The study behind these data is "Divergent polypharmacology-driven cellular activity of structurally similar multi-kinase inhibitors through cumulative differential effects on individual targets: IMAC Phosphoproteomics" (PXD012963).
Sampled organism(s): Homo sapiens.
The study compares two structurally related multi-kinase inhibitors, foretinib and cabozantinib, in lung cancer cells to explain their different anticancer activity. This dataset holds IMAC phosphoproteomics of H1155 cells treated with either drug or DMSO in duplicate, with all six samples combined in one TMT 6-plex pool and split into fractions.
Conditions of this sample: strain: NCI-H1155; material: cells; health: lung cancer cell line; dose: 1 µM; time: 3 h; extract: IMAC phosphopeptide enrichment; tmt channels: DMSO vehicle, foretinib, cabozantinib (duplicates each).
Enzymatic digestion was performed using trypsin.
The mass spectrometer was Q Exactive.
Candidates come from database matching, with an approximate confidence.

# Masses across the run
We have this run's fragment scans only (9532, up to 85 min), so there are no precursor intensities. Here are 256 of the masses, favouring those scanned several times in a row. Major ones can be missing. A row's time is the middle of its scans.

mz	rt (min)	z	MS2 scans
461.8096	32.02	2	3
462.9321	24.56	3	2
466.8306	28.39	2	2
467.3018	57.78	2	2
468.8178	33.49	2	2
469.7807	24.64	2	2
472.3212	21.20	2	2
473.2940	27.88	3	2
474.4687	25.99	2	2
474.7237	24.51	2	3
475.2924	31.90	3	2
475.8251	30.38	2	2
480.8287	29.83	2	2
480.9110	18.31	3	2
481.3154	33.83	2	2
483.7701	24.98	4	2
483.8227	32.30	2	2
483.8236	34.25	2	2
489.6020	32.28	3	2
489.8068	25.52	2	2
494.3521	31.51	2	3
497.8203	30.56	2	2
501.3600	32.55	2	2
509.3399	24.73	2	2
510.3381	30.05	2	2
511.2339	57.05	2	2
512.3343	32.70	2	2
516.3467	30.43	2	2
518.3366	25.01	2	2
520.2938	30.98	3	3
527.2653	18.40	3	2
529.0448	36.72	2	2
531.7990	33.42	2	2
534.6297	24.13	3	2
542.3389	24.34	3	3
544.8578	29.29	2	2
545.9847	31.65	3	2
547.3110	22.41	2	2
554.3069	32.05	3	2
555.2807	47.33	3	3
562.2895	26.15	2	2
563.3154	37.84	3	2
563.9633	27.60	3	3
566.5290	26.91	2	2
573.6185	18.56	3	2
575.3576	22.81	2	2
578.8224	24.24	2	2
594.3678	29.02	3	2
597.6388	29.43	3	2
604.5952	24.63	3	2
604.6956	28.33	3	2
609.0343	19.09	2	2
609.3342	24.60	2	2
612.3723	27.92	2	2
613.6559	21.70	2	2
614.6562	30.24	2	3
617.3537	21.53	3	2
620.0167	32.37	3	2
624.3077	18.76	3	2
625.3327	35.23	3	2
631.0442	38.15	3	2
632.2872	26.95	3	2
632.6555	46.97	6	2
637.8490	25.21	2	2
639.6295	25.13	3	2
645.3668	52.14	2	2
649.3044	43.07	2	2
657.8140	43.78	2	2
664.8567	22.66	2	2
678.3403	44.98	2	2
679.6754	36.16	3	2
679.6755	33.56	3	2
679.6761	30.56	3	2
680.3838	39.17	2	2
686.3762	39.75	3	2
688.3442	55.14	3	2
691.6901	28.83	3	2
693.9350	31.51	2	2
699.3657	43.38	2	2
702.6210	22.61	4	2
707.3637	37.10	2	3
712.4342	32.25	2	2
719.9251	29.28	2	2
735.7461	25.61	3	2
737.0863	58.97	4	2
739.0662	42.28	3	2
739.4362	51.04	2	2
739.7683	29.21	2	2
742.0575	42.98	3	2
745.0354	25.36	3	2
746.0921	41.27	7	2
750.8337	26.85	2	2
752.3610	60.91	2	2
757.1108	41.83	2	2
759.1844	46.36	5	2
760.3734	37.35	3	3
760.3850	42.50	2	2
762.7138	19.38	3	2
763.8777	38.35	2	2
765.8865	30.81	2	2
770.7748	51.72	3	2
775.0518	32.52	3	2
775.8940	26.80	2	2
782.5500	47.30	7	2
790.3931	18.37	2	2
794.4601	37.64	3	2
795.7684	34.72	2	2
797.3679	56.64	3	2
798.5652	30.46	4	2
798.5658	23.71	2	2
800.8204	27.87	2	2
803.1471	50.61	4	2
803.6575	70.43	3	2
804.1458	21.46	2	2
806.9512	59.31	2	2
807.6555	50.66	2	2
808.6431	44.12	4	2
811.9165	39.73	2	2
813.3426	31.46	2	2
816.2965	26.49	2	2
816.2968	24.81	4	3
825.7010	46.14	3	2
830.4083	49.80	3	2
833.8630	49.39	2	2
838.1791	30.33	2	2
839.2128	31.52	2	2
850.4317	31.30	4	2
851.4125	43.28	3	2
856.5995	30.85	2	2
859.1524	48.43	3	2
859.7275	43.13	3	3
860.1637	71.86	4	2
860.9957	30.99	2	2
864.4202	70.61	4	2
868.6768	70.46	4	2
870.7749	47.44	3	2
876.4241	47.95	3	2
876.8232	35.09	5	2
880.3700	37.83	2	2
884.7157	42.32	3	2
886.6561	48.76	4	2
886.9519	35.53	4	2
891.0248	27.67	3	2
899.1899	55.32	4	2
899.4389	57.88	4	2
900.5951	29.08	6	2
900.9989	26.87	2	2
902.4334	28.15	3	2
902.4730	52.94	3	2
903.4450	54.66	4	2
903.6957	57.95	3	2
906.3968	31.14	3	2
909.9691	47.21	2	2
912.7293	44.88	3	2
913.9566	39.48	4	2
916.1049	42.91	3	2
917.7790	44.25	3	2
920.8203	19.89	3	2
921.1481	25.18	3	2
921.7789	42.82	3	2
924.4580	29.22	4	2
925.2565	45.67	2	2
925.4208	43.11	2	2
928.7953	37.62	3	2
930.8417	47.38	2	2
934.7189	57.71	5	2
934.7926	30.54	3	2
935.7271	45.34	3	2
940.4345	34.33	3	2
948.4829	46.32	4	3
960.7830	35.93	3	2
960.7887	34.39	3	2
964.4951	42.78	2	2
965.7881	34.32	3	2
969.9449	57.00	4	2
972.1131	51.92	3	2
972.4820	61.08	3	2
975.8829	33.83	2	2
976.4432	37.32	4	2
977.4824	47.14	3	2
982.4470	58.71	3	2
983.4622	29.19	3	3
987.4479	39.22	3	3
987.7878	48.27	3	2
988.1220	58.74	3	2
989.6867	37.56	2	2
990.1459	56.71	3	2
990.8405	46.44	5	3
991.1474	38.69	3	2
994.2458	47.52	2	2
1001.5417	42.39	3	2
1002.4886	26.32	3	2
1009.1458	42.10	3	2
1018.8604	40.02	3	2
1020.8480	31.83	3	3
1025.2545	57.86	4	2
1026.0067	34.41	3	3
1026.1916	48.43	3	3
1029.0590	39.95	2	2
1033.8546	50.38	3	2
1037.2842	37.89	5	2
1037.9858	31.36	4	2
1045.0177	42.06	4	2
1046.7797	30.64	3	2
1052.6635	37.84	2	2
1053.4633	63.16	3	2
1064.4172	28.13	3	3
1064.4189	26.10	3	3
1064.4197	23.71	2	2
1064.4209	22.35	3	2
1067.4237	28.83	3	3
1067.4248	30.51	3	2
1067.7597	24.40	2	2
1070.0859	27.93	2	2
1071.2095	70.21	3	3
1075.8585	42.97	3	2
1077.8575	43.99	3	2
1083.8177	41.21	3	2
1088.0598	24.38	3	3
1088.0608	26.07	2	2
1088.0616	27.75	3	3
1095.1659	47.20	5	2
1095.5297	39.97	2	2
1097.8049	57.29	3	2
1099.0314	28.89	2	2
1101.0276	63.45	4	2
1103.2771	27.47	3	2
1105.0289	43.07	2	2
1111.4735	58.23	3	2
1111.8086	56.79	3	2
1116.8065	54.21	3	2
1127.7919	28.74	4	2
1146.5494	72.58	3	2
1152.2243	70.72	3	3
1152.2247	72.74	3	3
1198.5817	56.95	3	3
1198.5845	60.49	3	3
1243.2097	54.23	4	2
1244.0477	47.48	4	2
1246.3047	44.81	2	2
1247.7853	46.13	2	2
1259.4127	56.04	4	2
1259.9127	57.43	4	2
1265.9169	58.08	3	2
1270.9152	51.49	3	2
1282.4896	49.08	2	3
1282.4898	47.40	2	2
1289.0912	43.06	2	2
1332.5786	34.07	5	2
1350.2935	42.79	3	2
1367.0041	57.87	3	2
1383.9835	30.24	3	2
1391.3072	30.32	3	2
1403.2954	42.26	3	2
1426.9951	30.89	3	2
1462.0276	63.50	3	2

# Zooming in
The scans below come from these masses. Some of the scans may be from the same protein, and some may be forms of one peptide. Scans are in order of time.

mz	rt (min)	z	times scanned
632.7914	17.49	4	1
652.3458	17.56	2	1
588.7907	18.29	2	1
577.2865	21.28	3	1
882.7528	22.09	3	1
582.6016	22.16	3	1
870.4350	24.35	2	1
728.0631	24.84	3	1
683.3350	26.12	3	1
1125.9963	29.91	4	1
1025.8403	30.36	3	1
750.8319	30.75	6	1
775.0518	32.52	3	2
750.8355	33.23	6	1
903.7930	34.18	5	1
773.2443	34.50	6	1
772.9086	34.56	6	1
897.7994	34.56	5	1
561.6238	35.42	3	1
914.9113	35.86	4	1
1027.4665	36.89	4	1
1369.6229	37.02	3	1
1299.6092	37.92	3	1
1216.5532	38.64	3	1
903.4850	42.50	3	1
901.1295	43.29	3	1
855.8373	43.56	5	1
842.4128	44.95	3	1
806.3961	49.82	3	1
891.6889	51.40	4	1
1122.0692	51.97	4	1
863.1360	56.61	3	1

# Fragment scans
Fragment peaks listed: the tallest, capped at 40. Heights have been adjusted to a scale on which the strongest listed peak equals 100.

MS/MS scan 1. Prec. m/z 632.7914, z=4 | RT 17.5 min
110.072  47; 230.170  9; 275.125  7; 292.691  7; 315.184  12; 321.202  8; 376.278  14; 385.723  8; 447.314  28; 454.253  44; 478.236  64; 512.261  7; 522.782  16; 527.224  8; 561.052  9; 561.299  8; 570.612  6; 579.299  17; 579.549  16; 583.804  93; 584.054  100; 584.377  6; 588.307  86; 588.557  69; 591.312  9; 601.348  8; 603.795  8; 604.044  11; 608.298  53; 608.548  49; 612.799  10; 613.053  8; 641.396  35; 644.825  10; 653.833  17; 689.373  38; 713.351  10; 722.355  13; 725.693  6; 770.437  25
Suggested sequence: [TMT6plex]-SS[Phospho]SRPC[Carbamidomethyl]S[Phospho]PVHHHEGHAK[TMT6plex] (prob. 35%) or [TMT6plex]-SSS[Phospho]RPC[Carbamidomethyl]S[Phospho]PVHHHEGHAK[TMT6plex] (prob. 30%) or [TMT6plex]-S[Phospho]SSRPC[Carbamidomethyl]S[Phospho]PVHHHEGHAK[TMT6plex] (prob. 30%)
Same sequence; the site is what is uncertain.
Protein: Ubiquitin carboxyl-terminal hydrolase 20 (USP20, Q9Y2K6)
Peak labels, assuming the first: 110.072 H immonium | 230.170 whole tag | 292.691 y3++ | 315.184 b4-H3PO4++ | 321.202 y4++ | 376.278 y1 | 385.723 y5++ | 447.314 y2 | 454.253 y6++ | 522.782 y7++ | 527.224 b7-H3PO4++ | 584.377 y3 | 591.312 y8++ | 608.298 parent-H3PO4++++ | 608.548 parent-H3PO4++++ 13C | 641.396 y4 | 689.373 y10++ | 770.437 y5

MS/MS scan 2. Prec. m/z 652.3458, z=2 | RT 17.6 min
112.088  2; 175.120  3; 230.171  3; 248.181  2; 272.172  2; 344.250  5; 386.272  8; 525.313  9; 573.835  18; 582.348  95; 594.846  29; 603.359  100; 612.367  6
Suggested sequence: [TMT6plex]-RPES[Phospho]PRPR (prob. 99%)
Protein: Lysine-specific demethylase 6B (KDM6B, O15054)
Peak labels: 112.088 R-NH3 immonium | 175.120 y1 | 230.171 whole tag | 272.172 y2 | 386.272 b1 | 603.359 parent-H3PO4++ | 612.367 b3

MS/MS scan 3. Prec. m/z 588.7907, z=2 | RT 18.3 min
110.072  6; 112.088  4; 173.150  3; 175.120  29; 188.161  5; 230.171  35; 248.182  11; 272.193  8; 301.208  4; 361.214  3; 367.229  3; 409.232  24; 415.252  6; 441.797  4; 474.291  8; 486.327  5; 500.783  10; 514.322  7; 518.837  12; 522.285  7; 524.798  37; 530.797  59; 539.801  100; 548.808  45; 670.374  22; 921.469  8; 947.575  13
Suggested sequence: [TMT6plex]-ANVSS[Phospho]PHR (prob. 80%) or [TMT6plex]-ANVS[Phospho]SPHR (prob. 20%)
Same sequence; the site is what is uncertain.
Protein: Proteasome inhibitor PI31 subunit (PSMF1, Q92530)
Peak labels, assuming the first: 110.072 H immonium | 112.088 R-NH3 immonium | 175.120 y1 | 230.171 whole tag | 301.208 b1 | 409.232 y3 | 415.252 b2 | 486.327 a3 | 514.322 b3 | 539.801 parent-H3PO4++ | 670.374 b5-H3PO4

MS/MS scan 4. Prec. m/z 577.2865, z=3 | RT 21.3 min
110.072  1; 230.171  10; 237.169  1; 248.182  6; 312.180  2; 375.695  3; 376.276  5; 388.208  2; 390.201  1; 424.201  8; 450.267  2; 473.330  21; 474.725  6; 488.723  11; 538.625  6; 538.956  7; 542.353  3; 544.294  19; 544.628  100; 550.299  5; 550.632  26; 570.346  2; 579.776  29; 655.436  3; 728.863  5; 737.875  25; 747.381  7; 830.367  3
Suggested sequence: [TMT6plex]-C[Carbamidomethyl]GERDELS[Phospho]PK[TMT6plex] as its M+1 isotope (prob. 99%)
Protein: NGFI-A-binding protein 1 (NAB1, Q13506)
Peak labels: 230.171 whole tag | 237.169 y2++ | 376.276 y1 | 390.201 b1 | 424.201 b5++ | 473.330 y2 | 488.723 b6++ | 542.353 y3-H3PO4 | 544.294 parent-H3PO4+++ | 544.628 parent-H3PO4+++ 13C | 579.776 b8-H3PO4++ | 655.436 y4-H3PO4 | 830.367 b5-NH3

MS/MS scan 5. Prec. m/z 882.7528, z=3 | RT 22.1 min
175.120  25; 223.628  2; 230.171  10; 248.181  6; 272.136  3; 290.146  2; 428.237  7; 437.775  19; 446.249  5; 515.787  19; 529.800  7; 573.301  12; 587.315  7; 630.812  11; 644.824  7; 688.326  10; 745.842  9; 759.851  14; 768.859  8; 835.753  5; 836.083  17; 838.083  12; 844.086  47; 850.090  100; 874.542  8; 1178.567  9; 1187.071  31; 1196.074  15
Suggested sequence: [TMT6plex]-TAK[TMT6plex]DS[Phospho]DDDDDVAVTVDRDR (prob. 99%)
Protein: Syntaxin-1A (STX1A, Q16623)
Peak labels: 175.120 y1 | 223.628 y3++ | 230.171 whole tag | 272.136 y2-H2O | 290.146 y2 | 428.237 y3-H2O | 437.775 b4++ | 446.249 y3 | 515.787 y9++ | 529.800 b6-H3PO4++ | 573.301 y10++ | 587.315 b7-H3PO4++ | 630.812 y11++ | 644.824 b8-H3PO4++ | 688.326 y12++ | 745.842 y13++ | 759.851 b10-H3PO4++ | 850.090 parent-H3PO4+++ | 874.542 b4

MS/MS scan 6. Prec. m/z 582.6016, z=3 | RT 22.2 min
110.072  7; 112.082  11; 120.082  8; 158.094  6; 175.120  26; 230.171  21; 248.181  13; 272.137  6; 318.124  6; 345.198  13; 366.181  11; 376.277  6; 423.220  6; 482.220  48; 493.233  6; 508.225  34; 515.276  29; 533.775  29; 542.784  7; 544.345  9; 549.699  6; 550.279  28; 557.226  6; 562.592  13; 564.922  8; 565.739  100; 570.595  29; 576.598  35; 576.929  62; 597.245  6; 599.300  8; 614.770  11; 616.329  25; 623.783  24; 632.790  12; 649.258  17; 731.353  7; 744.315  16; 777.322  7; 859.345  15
Suggested sequence: [TMT6plex]-DRDDRDFDFC[Carbamidomethyl]R (prob. 99%)
Protein: SR-related and CTD-associated factor 8 (SCAF8, Q9UPN6)
Peak labels: 120.082 F immonium | 158.094 y1-NH3 | 175.120 y1 | 230.171 whole tag | 272.137 int RD | 318.124 y2-NH3 | 345.198 b1 | 366.181 b4++ | 482.220 y3 | 493.233 b6-NH3++ | 508.225 y7++ | 557.226 y8-NH3++ | 565.739 y8++ | 576.598 parent-H2O+++ | 576.929 parent-NH3+++ | 597.245 y4 | 599.300 b3-NH3 | 616.329 b3 | 623.783 b8-H2O++ | 632.790 b8++ | 731.353 b4 | 744.315 y5 | 859.345 y6

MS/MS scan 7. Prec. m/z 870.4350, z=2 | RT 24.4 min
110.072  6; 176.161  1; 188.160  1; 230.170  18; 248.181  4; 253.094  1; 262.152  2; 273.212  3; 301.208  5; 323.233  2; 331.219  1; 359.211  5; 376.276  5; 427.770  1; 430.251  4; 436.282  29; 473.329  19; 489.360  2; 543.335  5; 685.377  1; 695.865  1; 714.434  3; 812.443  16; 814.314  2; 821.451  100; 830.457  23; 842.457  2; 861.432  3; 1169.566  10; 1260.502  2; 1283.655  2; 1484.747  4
Suggested sequence: [TMT6plex]-EALGQNEES[Phospho]PK[TMT6plex] (prob. 99%)
Protein: tRNA endonuclease ANKZF1 (ANKZF1, Q9H8Y5)
Peak labels: 230.170 whole tag | 331.219 a1 | 359.211 b1 | 376.276 y1 | 430.251 b2 | 473.329 y2 | 543.335 b3 | 821.451 parent-H3PO4++ | 842.457 b6 | 861.432 parent-H2O++ | 1169.566 b9-H3PO4

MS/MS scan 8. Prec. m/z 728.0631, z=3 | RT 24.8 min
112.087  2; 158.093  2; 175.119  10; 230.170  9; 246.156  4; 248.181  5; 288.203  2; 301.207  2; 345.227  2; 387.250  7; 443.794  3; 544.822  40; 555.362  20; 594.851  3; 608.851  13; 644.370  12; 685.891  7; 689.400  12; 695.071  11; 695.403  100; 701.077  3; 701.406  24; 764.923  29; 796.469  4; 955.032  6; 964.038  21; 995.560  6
Suggested sequence: [TMT6plex]-GK[TMT6plex]ELSDQATAS[Phospho]PIVAR as its M+1 isotope (prob. 80%) or [TMT6plex]-GK[TMT6plex]ELSDQAT[Phospho]ASPIVAR as its M+1 isotope (prob. 15%)
Same sequence; the site is what is uncertain.
Protein: WD repeat-containing protein 44 (WDR44, Q5JSH3)
Peak labels, assuming the first: 112.087 R-NH3 immonium | 158.093 y1-NH3 | 175.119 y1 | 230.170 whole tag | 246.156 y2 | 345.227 y3 | 387.250 b3++ | 443.794 b4++ | 544.822 b6++ | 555.362 y5 | 608.851 b7++ | 644.370 b8++ | 685.891 b9-H2O++ | 695.071 parent-H3PO4+++ | 695.403 parent-H3PO4+++ 13C | 764.923 b11-H3PO4++ | 796.469 y8-H3PO4 | 995.560 y10-H3PO4

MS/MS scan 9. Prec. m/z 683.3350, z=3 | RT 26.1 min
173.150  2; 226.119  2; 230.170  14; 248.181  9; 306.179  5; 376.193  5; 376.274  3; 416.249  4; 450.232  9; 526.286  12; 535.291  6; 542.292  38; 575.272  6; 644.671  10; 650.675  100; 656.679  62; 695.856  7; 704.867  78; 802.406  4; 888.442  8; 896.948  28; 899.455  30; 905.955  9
Suggested sequence: [TMT6plex]-WGS[Phospho]PQQRPPISENSR (prob. 90%)
Protein: GRB2-associated-binding protein 2 (GAB2, Q9UQC2)
Peak labels: 226.119 int PQ | 230.170 whole tag | 376.193 y3 | 416.249 b1 | 450.232 y8++ | 526.286 b7-H3PO4++ | 542.292 b3-H3PO4 | 575.272 b7++ | 650.675 parent-H3PO4+++ | 695.856 y12-H2O++ | 704.867 y12++ | 802.406 y7 | 899.455 y8

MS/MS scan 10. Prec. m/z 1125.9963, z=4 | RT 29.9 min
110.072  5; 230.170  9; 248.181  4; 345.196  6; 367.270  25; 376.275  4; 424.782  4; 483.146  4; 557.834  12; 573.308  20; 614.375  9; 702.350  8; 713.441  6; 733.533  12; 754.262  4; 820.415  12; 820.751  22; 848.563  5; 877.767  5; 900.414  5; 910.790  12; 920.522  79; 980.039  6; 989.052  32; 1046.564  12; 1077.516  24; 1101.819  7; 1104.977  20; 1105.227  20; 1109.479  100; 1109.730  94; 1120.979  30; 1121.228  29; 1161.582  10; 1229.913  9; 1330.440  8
Suggested sequence: [TMT6plex]-DLDEM[Oxidation]DDDDDDDDVGDHDDDHPGMEVVLHEDK[TMT6plex]K[TMT6plex] as its M+2 isotope (prob. 99%)
Protein: 116 kDa U5 small nuclear ribonucleoprotein component (EFTUD2, Q15029)
Peak labels: 110.072 H immonium | 230.170 whole tag | 345.196 b1 | 367.270 y2++ | 376.275 y1 | 424.782 y3++ | 483.146 int DHDD | 557.834 y5++ | 573.308 b3 | 614.375 y6++ | 702.350 b4 | 713.441 y8++ | 733.533 y2 | 820.415 y17+++ | 820.751 y17+++ 13C | 848.563 y3 | 877.767 y19+++ | 900.414 b6-CH4SO | 910.790 y20+++ | 920.522 y12++ | 980.039 y13-H2O++ | 989.052 y13++ | 1046.564 y14++ | 1120.979 parent-H2O++++ | 1121.228 parent-NH3++++ | 1161.582 y16++

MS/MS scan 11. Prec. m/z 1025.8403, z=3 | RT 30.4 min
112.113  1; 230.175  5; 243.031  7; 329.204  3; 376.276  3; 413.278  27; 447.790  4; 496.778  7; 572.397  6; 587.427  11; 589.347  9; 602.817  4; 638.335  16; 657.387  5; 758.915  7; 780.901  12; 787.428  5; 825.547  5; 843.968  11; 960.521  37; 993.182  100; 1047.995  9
Suggested sequence: [TMT6plex]-K[TMT6plex]PES[Phospho]PYGNLC[Carbamidomethyl]DAPDS[Phospho]PRPVK[TMT6plex] as its M+1 isotope (prob. 90%)
Protein: A-kinase anchor protein 11 (AKAP11, Q9UKA4)
Peak labels: 376.276 y1 | 413.278 y5++ | 447.790 y6-H3PO4++ | 496.778 y6++ | 572.397 y3 | 587.427 b1 | 589.347 y9-H3PO4++ | 602.817 y8++ | 638.335 y9++ | 825.547 y5 | 1047.995 y16++

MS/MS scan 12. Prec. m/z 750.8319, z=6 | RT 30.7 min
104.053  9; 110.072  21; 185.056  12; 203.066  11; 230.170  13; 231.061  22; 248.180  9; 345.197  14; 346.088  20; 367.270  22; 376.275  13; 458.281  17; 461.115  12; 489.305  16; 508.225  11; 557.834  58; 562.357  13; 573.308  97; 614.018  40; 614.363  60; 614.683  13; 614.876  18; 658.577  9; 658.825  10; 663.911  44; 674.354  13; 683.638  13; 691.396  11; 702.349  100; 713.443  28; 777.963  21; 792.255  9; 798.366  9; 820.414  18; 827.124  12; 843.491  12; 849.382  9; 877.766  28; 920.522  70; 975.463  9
Suggested sequence: [TMT6plex]-DLDEM[Oxidation]DDDDDDDDVGDHDDDHPGMEVVLHEDK[TMT6plex]K[TMT6plex] as its M+1 isotope (prob. 99%)
Protein: 116 kDa U5 small nuclear ribonucleoprotein component (EFTUD2, Q15029)
Peak labels: 104.053 M immonium | 110.072 H immonium | 203.066 int DD-CO | 230.170 whole tag | 231.061 int DD | 345.197 b1 | 346.088 int DDD | 367.270 y2++ | 376.275 y1 | 458.281 b2 | 461.115 int DDDD | 489.305 y4++ | 557.834 y5++ | 573.308 b3 | 614.018 y12+++ | 663.911 y7++ | 674.354 a4 | 702.349 b4 | 713.443 y8++ | 777.963 y9++ | 820.414 y17+++ | 843.491 y10++ | 849.382 b5 | 877.766 y19+++ | 920.522 y12++

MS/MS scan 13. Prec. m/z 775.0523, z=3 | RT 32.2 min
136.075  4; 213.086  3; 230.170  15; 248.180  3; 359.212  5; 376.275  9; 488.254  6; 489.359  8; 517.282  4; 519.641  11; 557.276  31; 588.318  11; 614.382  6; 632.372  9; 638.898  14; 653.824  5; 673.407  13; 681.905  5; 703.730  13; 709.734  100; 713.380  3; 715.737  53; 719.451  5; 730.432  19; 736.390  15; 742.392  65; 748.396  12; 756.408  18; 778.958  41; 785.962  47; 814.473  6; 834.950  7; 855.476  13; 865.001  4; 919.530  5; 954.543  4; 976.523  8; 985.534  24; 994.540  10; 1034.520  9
Suggested sequence: [TMT6plex]-EES[Phospho]PQS[Phospho]K[TMT6plex]AETELK[TMT6plex] (prob. 99%)
Protein: Protein 4.1 (EPB41, P11171)
Peak labels: 230.170 whole tag | 359.212 b1 | 376.275 y1 | 488.254 b2 | 489.359 y2 | 557.276 b3-H3PO4 | 638.898 y7++ | 653.824 b7-H3PO4++ | 673.407 y8-H3PO4++ | 719.451 y4 | 742.392 parent-H3PO4+++ | 785.962 y10-H3PO4++ | 834.950 y10++ | 919.530 y6

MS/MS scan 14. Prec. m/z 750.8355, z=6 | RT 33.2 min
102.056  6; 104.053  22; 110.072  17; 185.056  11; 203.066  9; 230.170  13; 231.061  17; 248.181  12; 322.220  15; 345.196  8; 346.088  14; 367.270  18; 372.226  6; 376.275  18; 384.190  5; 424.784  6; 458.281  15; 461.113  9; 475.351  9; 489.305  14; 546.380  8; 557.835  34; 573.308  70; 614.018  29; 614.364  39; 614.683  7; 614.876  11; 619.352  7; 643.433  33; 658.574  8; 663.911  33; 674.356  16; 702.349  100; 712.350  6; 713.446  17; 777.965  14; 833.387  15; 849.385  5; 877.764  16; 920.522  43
Suggested sequence: [TMT6plex]-DLDEM[Oxidation]DDDDDDDDVGDHDDDHPGMEVVLHEDK[TMT6plex]K[TMT6plex] as its M+1 isotope (prob. 85%)
Protein: 116 kDa U5 small nuclear ribonucleoprotein component (EFTUD2, Q15029)
Peak labels: 102.056 E immonium | 104.053 M immonium | 110.072 H immonium | 203.066 int DD-CO | 230.170 whole tag | 231.061 int DD | 345.196 b1 | 346.088 int DDD | 367.270 y2++ | 372.226 y5+++ | 376.275 y1 | 424.784 y3++ | 458.281 b2 | 461.113 int DDDD | 489.305 y4++ | 557.835 y5++ | 573.308 b3 | 614.018 y12+++ | 663.911 y7++ | 674.356 a4 | 702.349 b4 | 713.446 y8++ | 777.965 y9++ | 849.385 b5 | 877.764 y19+++ | 920.522 y12++

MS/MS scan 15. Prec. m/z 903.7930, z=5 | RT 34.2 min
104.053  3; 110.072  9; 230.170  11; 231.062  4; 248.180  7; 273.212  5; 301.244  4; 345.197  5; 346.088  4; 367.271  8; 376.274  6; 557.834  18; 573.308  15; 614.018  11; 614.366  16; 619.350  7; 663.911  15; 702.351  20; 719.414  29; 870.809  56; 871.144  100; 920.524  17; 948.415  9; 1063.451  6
Suggested sequence: [TMT6plex]-DLDEM[Oxidation]DDDDDDDDVGDHDDDHPGM[Oxidation]EVVLHEDK[TMT6plex]K[TMT6plex] (prob. 35%) or [TMT6plex]-DLDEMDDDDDDDDVGDHDDDHP[Oxidation]GM[Oxidation]EVVLHEDK[TMT6plex]K[TMT6plex] (prob. 30%) or [TMT6plex]-DLDEMDDDDDDDDVGDHDDDH[Oxidation]PGM[Oxidation]EVVLHEDK[TMT6plex]K[TMT6plex] (prob. 5%) or [TMT6plex]-DLDEMDDDDDDDDVGDH[Oxidation]DDDHPGM[Oxidation]EVVLHEDK[TMT6plex]K[TMT6plex] (prob. 5%)
Same sequence; the site is what is uncertain.
Protein: 116 kDa U5 small nuclear ribonucleoprotein component (EFTUD2, Q15029), if the peptide is right
Peak labels, assuming the first: 104.053 M immonium | 110.072 H immonium | 230.170 whole tag | 345.197 b1 | 346.088 int DDD | 367.271 y2++ | 376.274 y1 | 557.834 y5++ | 573.308 b3 | 619.350 y12+++ | 663.911 y7++ | 702.351 b4

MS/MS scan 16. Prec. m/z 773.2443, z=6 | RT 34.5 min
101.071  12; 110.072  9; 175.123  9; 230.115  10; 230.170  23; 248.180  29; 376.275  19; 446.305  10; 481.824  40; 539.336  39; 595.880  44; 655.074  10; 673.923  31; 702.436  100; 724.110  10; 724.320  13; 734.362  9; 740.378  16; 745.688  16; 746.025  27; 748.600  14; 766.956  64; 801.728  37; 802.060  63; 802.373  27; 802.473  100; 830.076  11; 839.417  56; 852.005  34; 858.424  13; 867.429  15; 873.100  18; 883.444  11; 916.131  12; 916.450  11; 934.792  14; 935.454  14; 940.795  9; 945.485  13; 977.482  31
Suggested sequence: [TMT6plex]-S[Phospho]LDGAAAVDSADRSPRPTSAPAITQGQVAEGGVLDASAK[TMT6plex]K[TMT6plex] as its M+2 isotope (prob. 65%) or [TMT6plex]-SLDGAAAVDSADRS[Phospho]PRPTSAPAITQGQVAEGGVLDASAK[TMT6plex]K[TMT6plex] as its M+2 isotope (prob. 5%)
Same sequence; the site is what is uncertain.
Protein: Protein 4.1 (EPB41, P11171), if the peptide is right
Peak labels, assuming the first: 101.071 Q immonium | 230.115 int TQ | 230.170 whole tag | 376.275 y1 | 446.305 y4++ | 481.824 y5++ | 539.336 y6++ | 595.880 y7++ | 673.923 y9++ | 702.436 y10++ | 745.688 b20+++ | 746.025 b20+++ 13C | 766.956 y11++ | 801.728 b22+++ | 802.060 b22+++ 13C | 802.473 y12++ | 839.417 b23+++ | 852.005 y13++ | 873.100 b24+++ | 934.792 b26+++ | 977.482 b27+++

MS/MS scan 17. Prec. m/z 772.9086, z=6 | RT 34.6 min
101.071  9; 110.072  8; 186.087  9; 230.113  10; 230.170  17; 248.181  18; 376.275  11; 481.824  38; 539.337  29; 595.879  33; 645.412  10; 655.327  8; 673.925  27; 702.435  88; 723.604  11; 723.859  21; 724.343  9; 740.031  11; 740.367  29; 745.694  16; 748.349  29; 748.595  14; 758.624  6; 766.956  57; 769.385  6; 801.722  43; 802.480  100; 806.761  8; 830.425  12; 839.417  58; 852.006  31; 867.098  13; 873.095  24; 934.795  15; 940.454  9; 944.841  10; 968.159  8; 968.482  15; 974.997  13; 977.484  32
Suggested sequence: [TMT6plex]-S[Phospho]LDGAAAVDSADRSPRPTSAPAITQGQVAEGGVLDASAK[TMT6plex]K[TMT6plex] (prob. 65%) or [TMT6plex]-SLDGAAAVDSADRS[Phospho]PRPTSAPAITQGQVAEGGVLDASAK[TMT6plex]K[TMT6plex] (prob. 10%)
Same sequence; the site is what is uncertain.
Protein: Protein 4.1 (EPB41, P11171), if the peptide is right
Peak labels, assuming the first: 101.071 Q immonium | 186.087 int QG | 230.113 int TQ | 230.170 whole tag | 376.275 y1 | 481.824 y5++ | 539.337 y6++ | 595.879 y7++ | 645.412 y8++ | 673.925 y9++ | 702.435 y10++ | 745.694 b20+++ | 766.956 y11++ | 801.722 b22+++ | 802.480 y12++ | 839.417 b23+++ | 852.006 y13++ | 873.095 b24+++ | 934.795 b26+++ | 977.484 b27+++

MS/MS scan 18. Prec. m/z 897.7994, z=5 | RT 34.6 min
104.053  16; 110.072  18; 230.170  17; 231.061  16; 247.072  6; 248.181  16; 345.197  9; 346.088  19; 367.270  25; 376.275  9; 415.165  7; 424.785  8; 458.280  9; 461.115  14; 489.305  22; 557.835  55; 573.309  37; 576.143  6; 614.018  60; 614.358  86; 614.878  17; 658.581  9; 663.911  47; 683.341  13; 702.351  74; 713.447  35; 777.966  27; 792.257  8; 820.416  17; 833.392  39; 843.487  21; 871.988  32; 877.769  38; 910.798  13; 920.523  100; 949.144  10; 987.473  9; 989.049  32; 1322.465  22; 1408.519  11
Suggested sequence: [TMT6plex]-DLDEMDDDDDDDDVGDHDDDHPGMEVVLHEDK[TMT6plex]K[TMT6plex] as its M+2 isotope (prob. 99%)
Protein: 116 kDa U5 small nuclear ribonucleoprotein component (EFTUD2, Q15029)
Peak labels: 104.053 M immonium | 110.072 H immonium | 230.170 whole tag | 231.061 int DD | 247.072 int MD | 345.197 b1 | 346.088 int DDD | 367.270 y2++ | 376.275 y1 | 415.165 int PGME | 424.785 y3++ | 458.280 b2 | 461.115 int DDDD | 489.305 y4++ | 557.835 y5++ | 573.309 b3 | 614.018 y12+++ | 663.911 y7++ | 702.351 b4 | 713.447 y8++ | 777.966 y9++ | 820.416 y17+++ | 833.392 b5 | 843.487 y10++ | 877.769 y19+++ | 910.798 y20+++ | 920.523 y12++ | 987.473 y22+++ | 989.049 y13++ | 1322.465 b21++ | 1408.519 b10

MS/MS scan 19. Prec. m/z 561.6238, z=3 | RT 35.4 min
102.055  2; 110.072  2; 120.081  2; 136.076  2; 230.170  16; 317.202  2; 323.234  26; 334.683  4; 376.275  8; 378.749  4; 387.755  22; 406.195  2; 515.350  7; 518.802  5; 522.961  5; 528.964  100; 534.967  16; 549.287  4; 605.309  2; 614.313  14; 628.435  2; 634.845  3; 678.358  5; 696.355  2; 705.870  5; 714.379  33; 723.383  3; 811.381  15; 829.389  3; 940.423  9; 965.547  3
Suggested sequence: [TMT6plex]-SYS[Phospho]FDEIRK[TMT6plex] (prob. 98%)
Protein: Nicotinamide phosphoribosyltransferase (NAMPT, P43490)
Peak labels: 102.055 E immonium | 120.081 F immonium | 136.076 Y immonium | 230.170 whole tag | 317.202 b1 | 323.234 y3++ | 376.275 y1 | 378.749 y4-H2O++ | 387.755 y4++ | 515.350 y2-NH3 | 518.802 y6++ | 528.964 parent-H3PO4+++ | 549.287 b3-H3PO4 | 605.309 b8-H3PO4++ | 628.435 y3-NH3 | 634.845 y8-H3PO4++ | 696.355 b4-H3PO4 | 811.381 b5-H3PO4 | 940.423 b6-H3PO4

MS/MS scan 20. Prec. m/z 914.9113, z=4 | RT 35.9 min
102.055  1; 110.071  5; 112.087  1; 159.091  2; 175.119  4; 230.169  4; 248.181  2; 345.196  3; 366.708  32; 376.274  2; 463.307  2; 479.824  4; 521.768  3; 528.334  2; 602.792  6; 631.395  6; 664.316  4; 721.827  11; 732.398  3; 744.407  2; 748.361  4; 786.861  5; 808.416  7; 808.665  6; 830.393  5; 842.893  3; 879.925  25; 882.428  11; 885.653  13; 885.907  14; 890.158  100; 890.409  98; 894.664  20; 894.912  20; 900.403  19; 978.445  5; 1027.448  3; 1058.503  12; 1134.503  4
Suggested sequence: [TMT6plex]-DMAGGAGPRS[Phospho]ESDLEDVGPTAEWNGDGSGSLRR as its M+1 isotope (prob. 50%) or [TMT6plex]-DMAGGAGPRSES[Phospho]DLEDVGPTAEWNGDGSGSLRR as its M+1 isotope (prob. 35%)
Same sequence; the site is what is uncertain.
Protein: Kinesin light chain 2 (KLC2, Q9H0B6)
Peak labels, assuming the first: 102.055 E immonium | 112.087 R-NH3 immonium | 159.091 W immonium | 175.119 y1 | 230.169 whole tag | 345.196 b1 | 366.708 y7++ | 521.768 b9++ | 602.792 y11++ | 664.316 b12-H3PO4++ | 721.827 b13-H3PO4++ | 830.393 y16++ | 842.893 b15-H3PO4++ | 879.925 y17++ | 890.158 parent-H3PO4++++ | 890.409 parent-H3PO4++++ 13C | 900.403 b16-H3PO4++ | 978.445 b18-H3PO4++ | 1058.503 y20++

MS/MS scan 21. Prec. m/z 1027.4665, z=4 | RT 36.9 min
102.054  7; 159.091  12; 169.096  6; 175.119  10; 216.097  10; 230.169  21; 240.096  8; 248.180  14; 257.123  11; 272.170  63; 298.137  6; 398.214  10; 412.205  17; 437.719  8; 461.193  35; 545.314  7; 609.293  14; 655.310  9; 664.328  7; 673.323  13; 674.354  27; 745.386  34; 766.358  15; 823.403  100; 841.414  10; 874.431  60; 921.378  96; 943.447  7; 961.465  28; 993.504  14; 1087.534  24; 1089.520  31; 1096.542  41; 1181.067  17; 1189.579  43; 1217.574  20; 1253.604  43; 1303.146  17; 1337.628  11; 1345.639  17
Suggested sequence: [TMT6plex]-VSEEAESQQQWDTSK[TMT6plex]GEQVS[Phospho]QN[Deamidated]GLPAEQGS[Phospho]PR as its M+1 isotope (prob. 75%) or [TMT6plex]-VSEEAESQQQWDTSK[TMT6plex]GEQVS[Phospho]QNGLPAEQGS[Phospho]PR as its M+2 isotope (prob. 10%)
Either deamidation, or the instrument picked a heavier isotope.
Protein: Spectrin beta chain, non-erythrocytic 1 (SPTBN1, Q01082)
Peak labels, assuming the first: 102.054 E immonium | 159.091 W immonium | 169.096 int PA | 175.119 y1 | 216.097 int SQ | 230.169 whole tag | 257.123 int QQ | 272.170 y2 | 298.137 int PAE | 398.214 y4-H3PO4 | 412.205 y8-H3PO4++ | 461.193 y8++ | 545.314 b3 | 655.310 y6-H3PO4 | 674.354 b4 | 745.386 b5 | 823.403 y8-H3PO4 | 874.431 b6 | 921.378 y8 | 943.447 b7-H2O | 961.465 b7 | 993.504 y10-H3PO4 | 1087.534 b15-H2O++ | 1089.520 b8 | 1096.542 b15++ | 1181.067 b17-NH3++ | 1189.579 b17++ | 1217.574 b9 | 1253.604 b18++ | 1303.146 b19++ | 1345.639 b10

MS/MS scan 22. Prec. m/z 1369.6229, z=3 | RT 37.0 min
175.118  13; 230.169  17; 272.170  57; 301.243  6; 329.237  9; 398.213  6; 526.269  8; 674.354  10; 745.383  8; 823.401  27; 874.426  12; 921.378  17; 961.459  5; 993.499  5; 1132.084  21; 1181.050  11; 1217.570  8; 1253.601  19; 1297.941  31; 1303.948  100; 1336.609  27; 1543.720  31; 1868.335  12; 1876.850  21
Suggested sequence: [TMT6plex]-VSEEAESQQQWDTSK[TMT6plex]GEQVS[Phospho]QN[Deamidated]GLPAEQGS[Phospho]PR as its M+1 isotope (prob. 65%) or [TMT6plex]-VSEEAESQQQWDTSK[TMT6plex]GEQVS[Phospho]QNGLPAEQGS[Phospho]PR as its M+2 isotope (prob. 15%)
Either deamidation, or the instrument picked a heavier isotope.
Protein: Spectrin beta chain, non-erythrocytic 1 (SPTBN1, Q01082), if the peptide is right
Peak labels, assuming the first: 175.118 y1 | 230.169 whole tag | 272.170 y2 | 301.243 a1 | 329.237 b1 | 398.213 y4-H3PO4 | 526.269 y5-H3PO4 | 674.354 b4 | 745.383 b5 | 823.401 y8-H3PO4 | 874.426 b6 | 921.378 y8 | 961.459 b7 | 993.499 y10-H3PO4 | 1181.050 b17-NH3++ | 1217.570 b9 | 1253.601 b18++ | 1336.609 parent-H3PO4+++

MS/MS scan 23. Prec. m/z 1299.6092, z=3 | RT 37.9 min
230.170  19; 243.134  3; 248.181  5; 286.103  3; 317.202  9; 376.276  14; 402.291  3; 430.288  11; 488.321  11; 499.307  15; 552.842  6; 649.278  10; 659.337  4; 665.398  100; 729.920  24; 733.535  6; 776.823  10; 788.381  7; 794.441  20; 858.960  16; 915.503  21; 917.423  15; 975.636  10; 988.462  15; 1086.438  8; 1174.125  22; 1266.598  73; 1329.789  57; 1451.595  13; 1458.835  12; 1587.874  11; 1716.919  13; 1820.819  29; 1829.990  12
Suggested sequence: [TMT6plex]-SIS[Phospho]C[Carbamidomethyl]EEATC[Carbamidomethyl]SDTSESILEEEPQENQK[TMT6plex]K[TMT6plex] as its M+1 isotope (prob. 99%)
Protein: Unconventional prefoldin RPB5 interactor 1 (URI1, O94763)
Peak labels: 230.170 whole tag | 243.134 int LE | 317.202 b1 | 376.276 y1 | 402.291 a2 | 430.288 b2 | 488.321 y4++ | 499.307 b3-H3PO4 | 552.842 y5++ | 659.337 b4-H3PO4 | 665.398 y7++ | 729.920 y8++ | 733.535 y2 | 788.381 b5-H3PO4 | 794.441 y9++ | 858.960 y10++ | 915.503 y11++ | 917.423 b6-H3PO4 | 975.636 y4 | 988.462 b7-H3PO4 | 1086.438 b7 | 1174.125 y16++ | 1329.789 y7 | 1451.595 b11-H3PO4 | 1458.835 y8 | 1587.874 y9 | 1716.919 y10 | 1829.990 y11

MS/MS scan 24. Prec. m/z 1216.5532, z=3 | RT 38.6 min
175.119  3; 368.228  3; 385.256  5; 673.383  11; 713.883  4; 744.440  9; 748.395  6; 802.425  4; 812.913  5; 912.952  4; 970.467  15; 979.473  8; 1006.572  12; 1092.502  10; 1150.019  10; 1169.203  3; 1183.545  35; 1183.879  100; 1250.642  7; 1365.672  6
Suggested sequence: [TMT6plex]-ARTDEVPAGGSRS[Phospho]EAEDEDDEDYVPYVPLR as its M+1 isotope (prob. 65%) or [TMT6plex]-ARTDEVPAGGS[Phospho]RSEAEDEDDEDYVPYVPLR as its M+1 isotope (prob. 25%)
Same sequence; the site is what is uncertain.
Protein: Probable ATP-dependent RNA helicase DDX41 (DDX41, Q9UJV9)
Peak labels, assuming the first: 175.119 y1 | 368.228 y3-NH3 | 385.256 y3 | 673.383 b4 | 713.883 b12++ | 744.440 y6 | 748.395 b13-H3PO4++ | 802.425 b5 | 812.913 b14-H3PO4++ | 912.952 b16-H3PO4++ | 970.467 b17-H3PO4++ | 1006.572 y8 | 1092.502 b19-H3PO4++ | 1150.019 b20-H3PO4++ | 1250.642 y10 | 1365.672 y11

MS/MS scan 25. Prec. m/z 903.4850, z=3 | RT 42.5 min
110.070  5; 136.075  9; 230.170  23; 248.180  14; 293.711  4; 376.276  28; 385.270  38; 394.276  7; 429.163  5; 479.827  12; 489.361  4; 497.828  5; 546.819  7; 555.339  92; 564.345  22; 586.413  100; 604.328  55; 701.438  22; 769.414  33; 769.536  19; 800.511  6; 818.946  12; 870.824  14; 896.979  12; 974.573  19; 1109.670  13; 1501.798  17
Suggested sequence: [TMT6plex]-K[TMT6plex]LS[Phospho]PQDPSEDVSSVDPLK[TMT6plex] (prob. 99%)
Protein: HCLS1-binding protein 3 (HS1BP3, Q53T59)
Peak labels: 230.170 whole tag | 293.711 y3++ | 376.276 y1 | 385.270 b3-H3PO4++ | 429.163 int DPSE | 489.361 y2 | 497.828 b5-H3PO4++ | 546.819 b5++ | 555.339 b6-H3PO4++ | 586.413 y3 | 604.328 b6++ | 701.438 y4 | 769.414 b10-H3PO4++ | 769.536 b3-H3PO4 | 800.511 y5 | 818.946 b11-H3PO4++ | 870.824 parent-H3PO4+++ | 974.573 y7 | 1109.670 b6-H3PO4 | 1501.798 y12

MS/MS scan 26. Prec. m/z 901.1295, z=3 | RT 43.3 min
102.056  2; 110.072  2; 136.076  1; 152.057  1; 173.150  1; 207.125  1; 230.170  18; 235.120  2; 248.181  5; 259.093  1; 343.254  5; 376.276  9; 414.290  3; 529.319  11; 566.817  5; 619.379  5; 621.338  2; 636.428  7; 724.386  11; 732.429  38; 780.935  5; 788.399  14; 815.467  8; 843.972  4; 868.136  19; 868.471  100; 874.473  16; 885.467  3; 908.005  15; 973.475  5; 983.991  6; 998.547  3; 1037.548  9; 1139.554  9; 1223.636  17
Suggested sequence: [TMT6plex]-LADSGDGAGPS[Phospho]PEEK[TMT6plex]DFLK[TMT6plex] as its M+1 isotope (prob. 99%)
Protein: G-patch domain and KOW motifs-containing protein (GPKOW, Q92917)
Peak labels: 102.056 E immonium | 230.170 whole tag | 259.093 int EE | 343.254 b1 | 376.276 y1 | 414.290 b2 | 529.319 b3 | 619.379 y6++ | 636.428 y3 | 732.429 y8++ | 788.399 b6 | 815.467 y10-H3PO4++ | 843.972 y11-H3PO4++ | 868.136 parent-H3PO4+++ | 868.471 parent-H3PO4+++ 13C | 908.005 y13-H3PO4++ | 973.475 b9 | 983.991 b16-H3PO4++ | 1037.548 y16-H3PO4++ | 1139.554 b11-H3PO4

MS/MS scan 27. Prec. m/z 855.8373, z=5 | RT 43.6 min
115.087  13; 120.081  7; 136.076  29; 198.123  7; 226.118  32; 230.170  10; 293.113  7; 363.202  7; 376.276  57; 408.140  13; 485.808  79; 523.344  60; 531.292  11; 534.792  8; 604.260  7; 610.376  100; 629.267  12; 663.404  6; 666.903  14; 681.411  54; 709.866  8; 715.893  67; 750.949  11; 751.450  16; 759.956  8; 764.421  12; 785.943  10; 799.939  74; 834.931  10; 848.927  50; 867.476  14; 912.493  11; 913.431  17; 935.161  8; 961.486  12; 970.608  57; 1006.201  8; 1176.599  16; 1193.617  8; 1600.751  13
Suggested sequence: [TMT6plex]-AK[TMT6plex]TQT[Phospho]PPVS[Phospho]PAPQPTEERLPSSPVYEDAASFK[TMT6plex] as its M+2 isotope (prob. 65%) or [TMT6plex]-AK[TMT6plex]T[Phospho]QTPPVS[Phospho]PAPQPTEERLPSSPVYEDAASFK[TMT6plex] as its M+2 isotope (prob. 25%)
Same sequence; the site is what is uncertain.
Protein: Src substrate cortactin (CTTN, Q14247)
Peak labels, assuming the first: 120.081 F immonium | 136.076 Y immonium | 198.123 int PQ-CO | 226.118 int PQ | 230.170 whole tag | 293.113 int YE | 376.276 y1 | 408.140 int YED | 485.808 b5-H3PO4++ | 523.344 y2 | 534.792 b5++ | 604.260 int PVYED | 610.376 y3 | 629.267 int PPVS[Phospho]PA | 663.404 y4-H2O | 681.411 y4 | 715.893 b9-H3PO4++ | 764.421 b10-H3PO4++ | 799.939 b11-H3PO4++ | 848.927 b11++ | 867.476 y6 | 912.493 b13-H3PO4++ | 961.486 b13++ | 970.608 b5-H3PO4 | 1176.599 y19++

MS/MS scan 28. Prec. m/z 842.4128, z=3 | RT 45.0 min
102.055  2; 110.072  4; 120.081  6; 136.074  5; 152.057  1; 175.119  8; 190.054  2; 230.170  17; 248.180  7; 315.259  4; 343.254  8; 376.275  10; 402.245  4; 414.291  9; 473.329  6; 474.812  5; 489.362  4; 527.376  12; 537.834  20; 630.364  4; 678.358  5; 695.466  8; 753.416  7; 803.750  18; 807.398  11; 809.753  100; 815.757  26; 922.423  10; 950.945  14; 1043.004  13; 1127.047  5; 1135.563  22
Suggested sequence: [TMT6plex]-IALPAPRGS[Phospho]GTASDDEFENLR (prob. 80%) or [TMT6plex]-IALPAPRGSGTAS[Phospho]DDEFENLR (prob. 10%) or [TMT6plex]-IALPAPRGSGT[Phospho]ASDDEFENLR (prob. 5%)
Same sequence; the site is what is uncertain.
Protein: E3 ubiquitin-protein ligase HUWE1 (HUWE1, Q7Z6Z7)
Peak labels, assuming the first: 102.055 E immonium | 120.081 F immonium | 175.119 y1 | 230.170 whole tag | 315.259 a1 | 343.254 b1 | 402.245 y3 | 414.291 b2 | 474.812 b7++ | 527.376 b3 | 537.834 b9-H3PO4++ | 678.358 y5 | 695.466 b5 | 753.416 b14-H3PO4++ | 807.398 y6 | 809.753 parent-H3PO4+++ | 922.423 y7 | 950.945 y18-H3PO4++ | 1043.004 y20-H3PO4++

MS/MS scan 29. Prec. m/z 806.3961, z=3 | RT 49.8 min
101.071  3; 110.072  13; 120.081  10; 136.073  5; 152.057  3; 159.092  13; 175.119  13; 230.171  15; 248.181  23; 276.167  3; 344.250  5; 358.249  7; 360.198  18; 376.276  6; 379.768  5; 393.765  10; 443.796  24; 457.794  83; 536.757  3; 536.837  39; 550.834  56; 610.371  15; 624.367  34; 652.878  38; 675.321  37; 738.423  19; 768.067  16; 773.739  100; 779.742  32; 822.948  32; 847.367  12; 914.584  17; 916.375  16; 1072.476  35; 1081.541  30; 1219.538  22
Suggested sequence: [TMT6plex]-K[TMT6plex]GAAQWFGVS[Phospho]GDWEGQR (prob. 99%)
Protein: Inactive rhomboid protein 2 (RHBDF2, Q6PJF5)
Peak labels: 101.071 Q immonium | 120.081 F immonium | 159.092 W immonium | 175.119 y1 | 230.171 whole tag | 358.249 b3++ | 360.198 y3 | 393.765 b4++ | 457.794 b5++ | 550.834 b6++ | 624.367 b7++ | 652.878 b8++ | 675.321 y5 | 773.739 parent-H3PO4+++ | 822.948 b12-H3PO4++ | 847.367 y7 | 914.584 b5 | 1072.476 y10-H3PO4 | 1219.538 y11-H3PO4

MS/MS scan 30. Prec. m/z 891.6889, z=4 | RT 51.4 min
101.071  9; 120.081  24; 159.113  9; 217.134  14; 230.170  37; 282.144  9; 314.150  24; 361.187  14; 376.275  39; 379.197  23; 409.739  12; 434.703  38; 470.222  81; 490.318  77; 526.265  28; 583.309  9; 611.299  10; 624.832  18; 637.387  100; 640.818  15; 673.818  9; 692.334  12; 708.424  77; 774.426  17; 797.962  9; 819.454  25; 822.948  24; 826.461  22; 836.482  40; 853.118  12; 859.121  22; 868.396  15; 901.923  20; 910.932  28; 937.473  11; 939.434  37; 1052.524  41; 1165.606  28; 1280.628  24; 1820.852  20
Suggested sequence: [TMT6plex]-HEDEQALLDQNS[Phospho]QTPPPSPFSVQAFNK[TMT6plex] as its M+1 isotope (prob. 60%) or [TMT6plex]-HEDEQALLDQNSQT[Phospho]PPPSPFSVQAFNK[TMT6plex] as its M+1 isotope (prob. 40%)
Same sequence; the site is what is uncertain.
Protein: E3 ubiquitin-protein ligase MYCBP2 (MYCBP2, O75592)
Peak labels, assuming the first: 101.071 Q immonium | 120.081 F immonium | 230.170 whole tag | 282.144 int PPS | 376.275 y1 | 379.197 int PPPS | 434.703 b5++ | 470.222 b6++ | 490.318 y2 | 526.265 int PPSPF | 583.309 b8++ | 611.299 b3 | 637.387 y3 | 640.818 b9++ | 708.424 y4 | 774.426 y12++ | 819.454 y5-NH3 | 822.948 y13++ | 836.482 y5 | 868.396 b5 | 910.932 b14-H3PO4++ | 939.434 b6 | 1052.524 b7 | 1165.606 b8 | 1280.628 b9 | 1820.852 b14-H3PO4

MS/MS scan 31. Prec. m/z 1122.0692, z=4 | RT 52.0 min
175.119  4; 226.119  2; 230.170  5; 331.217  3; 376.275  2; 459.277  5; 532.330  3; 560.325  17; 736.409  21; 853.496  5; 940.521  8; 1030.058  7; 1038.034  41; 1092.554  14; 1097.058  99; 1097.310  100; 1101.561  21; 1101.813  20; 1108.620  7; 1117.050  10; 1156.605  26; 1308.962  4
Suggested sequence: [TMT6plex]-TQTPPVSPAPQPTEERLPSS[Phospho]PVYEDAASFK[TMT6plex]AELSYR as its M+1 isotope (prob. 85%)
Protein: Src substrate cortactin (CTTN, Q14247)
Peak labels: 175.119 y1 | 226.119 int PQ | 230.170 whole tag | 331.217 b1 | 459.277 b2 | 532.330 a3 | 560.325 b3 | 736.409 y11++ | 853.496 b6 | 940.521 b7 | 1030.058 b17++ | 1038.034 y16++ | 1097.310 parent-H3PO4++++ | 1108.620 b9 | 1156.605 b20-H3PO4++

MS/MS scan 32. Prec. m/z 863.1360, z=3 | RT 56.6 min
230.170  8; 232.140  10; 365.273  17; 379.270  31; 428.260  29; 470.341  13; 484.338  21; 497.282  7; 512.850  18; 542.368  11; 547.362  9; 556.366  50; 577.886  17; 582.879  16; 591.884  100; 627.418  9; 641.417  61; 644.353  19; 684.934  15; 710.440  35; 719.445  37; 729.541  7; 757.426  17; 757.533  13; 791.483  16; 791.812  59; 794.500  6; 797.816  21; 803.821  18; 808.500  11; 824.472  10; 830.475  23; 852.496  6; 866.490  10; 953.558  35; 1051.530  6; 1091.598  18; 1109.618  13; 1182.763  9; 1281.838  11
Suggested sequence: [TMT6plex]-K[TMT6plex]GLPLGSAVSS[Phospho]PVLFS[Phospho]PVGR as its M+1 isotope (prob. 98%)
Protein: Nuclear pore complex protein Nup133 (NUP133, Q8WUM0)
Peak labels: 230.170 whole tag | 232.140 y2 | 379.270 b3++ | 428.260 y4 | 484.338 b5++ | 497.282 y5-H3PO4 | 512.850 b6++ | 547.362 b7-H2O++ | 556.366 b7++ | 582.879 b8-H2O++ | 591.884 b8++ | 627.418 b2-NH3 | 641.417 b9++ | 644.353 y6-H3PO4 | 684.934 b10++ | 719.445 b11-H3PO4++ | 729.541 a3 | 757.533 b3 | 866.490 b13++ | 953.558 y9-H3PO4 | 1051.530 y9 | 1182.763 b8 | 1281.838 b9

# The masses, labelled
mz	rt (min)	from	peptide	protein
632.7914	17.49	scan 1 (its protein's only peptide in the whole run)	[TMT6plex]-SS[Phospho]SRPC[Carbamidomethyl]S[Phospho]PVHHHEGHAK[TMT6plex] (site uncertain)	USP20 (rests on one peptide)
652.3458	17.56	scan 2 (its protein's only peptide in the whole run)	[TMT6plex]-RPES[Phospho]PRPR	KDM6B (rests on one peptide)
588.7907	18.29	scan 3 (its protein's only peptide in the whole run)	[TMT6plex]-ANVSS[Phospho]PHR (site uncertain)	PSMF1 (rests on one peptide)
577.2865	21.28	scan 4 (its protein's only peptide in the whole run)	[TMT6plex]-C[Carbamidomethyl]GERDELS[Phospho]PK[TMT6plex] as its M+1 isotope	NAB1 (rests on one peptide)
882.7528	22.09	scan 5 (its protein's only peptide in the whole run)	[TMT6plex]-TAK[TMT6plex]DS[Phospho]DDDDDVAVTVDRDR	STX1A (rests on one peptide)
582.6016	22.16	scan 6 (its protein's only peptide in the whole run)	[TMT6plex]-DRDDRDFDFC[Carbamidomethyl]R	SCAF8 (rests on one peptide)
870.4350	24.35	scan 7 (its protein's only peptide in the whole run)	[TMT6plex]-EALGQNEES[Phospho]PK[TMT6plex]	ANKZF1 (rests on one peptide)
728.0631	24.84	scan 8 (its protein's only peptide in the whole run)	[TMT6plex]-GK[TMT6plex]ELSDQATAS[Phospho]PIVAR as its M+1 isotope (site uncertain)	WDR44 (rests on one peptide)
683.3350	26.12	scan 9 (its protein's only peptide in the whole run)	[TMT6plex]-WGS[Phospho]PQQRPPISENSR	GAB2 (rests on one peptide)
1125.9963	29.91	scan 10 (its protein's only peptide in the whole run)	[TMT6plex]-DLDEM[Oxidation]DDDDDDDDVGDHDDDHPGMEVVLHEDK[TMT6plex]K[TMT6plex] as its M+2 isotope	EFTUD2 (rests on one peptide)
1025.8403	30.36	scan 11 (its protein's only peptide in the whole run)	[TMT6plex]-K[TMT6plex]PES[Phospho]PYGNLC[Carbamidomethyl]DAPDS[Phospho]PRPVK[TMT6plex] as its M+1 isotope	AKAP11 (rests on one peptide)
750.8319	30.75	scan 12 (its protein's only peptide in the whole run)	[TMT6plex]-DLDEM[Oxidation]DDDDDDDDVGDHDDDHPGMEVVLHEDK[TMT6plex]K[TMT6plex] as its M+1 isotope	EFTUD2 (rests on one peptide)
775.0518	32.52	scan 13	[TMT6plex]-EES[Phospho]PQS[Phospho]K[TMT6plex]AETELK[TMT6plex]	EPB41
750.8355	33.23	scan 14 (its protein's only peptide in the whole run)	[TMT6plex]-DLDEM[Oxidation]DDDDDDDDVGDHDDDHPGMEVVLHEDK[TMT6plex]K[TMT6plex] as its M+1 isotope	EFTUD2 (rests on one peptide)
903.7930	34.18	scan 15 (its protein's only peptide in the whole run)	[TMT6plex]-DLDEM[Oxidation]DDDDDDDDVGDHDDDHPGM[Oxidation]EVVLHEDK[TMT6plex]K[TMT6plex] (only a guess)	EFTUD2, if the peptide is right (rests on one peptide)
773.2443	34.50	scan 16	[TMT6plex]-S[Phospho]LDGAAAVDSADRSPRPTSAPAITQGQVAEGGVLDASAK[TMT6plex]K[TMT6plex] as its M+2 isotope (uncertain)	EPB41, if the peptide is right
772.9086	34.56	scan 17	[TMT6plex]-S[Phospho]LDGAAAVDSADRSPRPTSAPAITQGQVAEGGVLDASAK[TMT6plex]K[TMT6plex] (uncertain)	EPB41, if the peptide is right
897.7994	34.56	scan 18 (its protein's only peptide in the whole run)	[TMT6plex]-DLDEMDDDDDDDDVGDHDDDHPGMEVVLHEDK[TMT6plex]K[TMT6plex] as its M+2 isotope	EFTUD2 (rests on one peptide)
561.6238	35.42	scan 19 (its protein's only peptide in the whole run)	[TMT6plex]-SYS[Phospho]FDEIRK[TMT6plex]	NAMPT (rests on one peptide)
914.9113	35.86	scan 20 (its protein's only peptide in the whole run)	[TMT6plex]-DMAGGAGPRS[Phospho]ESDLEDVGPTAEWNGDGSGSLRR as its M+1 isotope (site uncertain)	KLC2 (rests on one peptide)
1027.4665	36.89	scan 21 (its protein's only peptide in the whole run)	[TMT6plex]-VSEEAESQQQWDTSK[TMT6plex]GEQVS[Phospho]QN[Deamidated]GLPAEQGS[Phospho]PR as its M+1 isotope (uncertain)	SPTBN1 (rests on one peptide)
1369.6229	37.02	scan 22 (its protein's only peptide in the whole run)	[TMT6plex]-VSEEAESQQQWDTSK[TMT6plex]GEQVS[Phospho]QN[Deamidated]GLPAEQGS[Phospho]PR as its M+1 isotope (uncertain)	SPTBN1, if the peptide is right (rests on one peptide)
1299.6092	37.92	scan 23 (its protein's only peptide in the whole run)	[TMT6plex]-SIS[Phospho]C[Carbamidomethyl]EEATC[Carbamidomethyl]SDTSESILEEEPQENQK[TMT6plex]K[TMT6plex] as its M+1 isotope	URI1 (rests on one peptide)
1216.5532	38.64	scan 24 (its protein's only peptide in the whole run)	[TMT6plex]-ARTDEVPAGGSRS[Phospho]EAEDEDDEDYVPYVPLR as its M+1 isotope (site uncertain)	DDX41 (rests on one peptide)
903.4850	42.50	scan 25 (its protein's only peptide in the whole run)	[TMT6plex]-K[TMT6plex]LS[Phospho]PQDPSEDVSSVDPLK[TMT6plex]	HS1BP3 (rests on one peptide)
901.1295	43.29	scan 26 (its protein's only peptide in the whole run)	[TMT6plex]-LADSGDGAGPS[Phospho]PEEK[TMT6plex]DFLK[TMT6plex] as its M+1 isotope	GPKOW (rests on one peptide)
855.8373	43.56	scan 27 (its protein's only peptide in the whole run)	[TMT6plex]-AK[TMT6plex]TQT[Phospho]PPVS[Phospho]PAPQPTEERLPSSPVYEDAASFK[TMT6plex] as its M+2 isotope (site uncertain)	CTTN (rests on one peptide)
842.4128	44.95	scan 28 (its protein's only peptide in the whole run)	[TMT6plex]-IALPAPRGS[Phospho]GTASDDEFENLR (site uncertain)	HUWE1 (rests on one peptide)
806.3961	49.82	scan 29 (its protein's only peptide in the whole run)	[TMT6plex]-K[TMT6plex]GAAQWFGVS[Phospho]GDWEGQR	RHBDF2 (rests on one peptide)
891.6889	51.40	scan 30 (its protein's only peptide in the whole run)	[TMT6plex]-HEDEQALLDQNS[Phospho]QTPPPSPFSVQAFNK[TMT6plex] as its M+1 isotope (site uncertain)	MYCBP2 (rests on one peptide)
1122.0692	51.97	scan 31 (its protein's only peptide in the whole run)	[TMT6plex]-TQTPPVSPAPQPTEERLPSS[Phospho]PVYEDAASFK[TMT6plex]AELSYR as its M+1 isotope	CTTN (rests on one peptide)
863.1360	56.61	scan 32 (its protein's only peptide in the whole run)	[TMT6plex]-K[TMT6plex]GLPLGSAVSS[Phospho]PVLFS[Phospho]PVGR as its M+1 isotope	NUP133 (rests on one peptide)

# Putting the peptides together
- Scans 27 and 31: 2 peptides of Src substrate cortactin (CTTN, Q14247). These scans cover residues 397-434 of its 550 residues.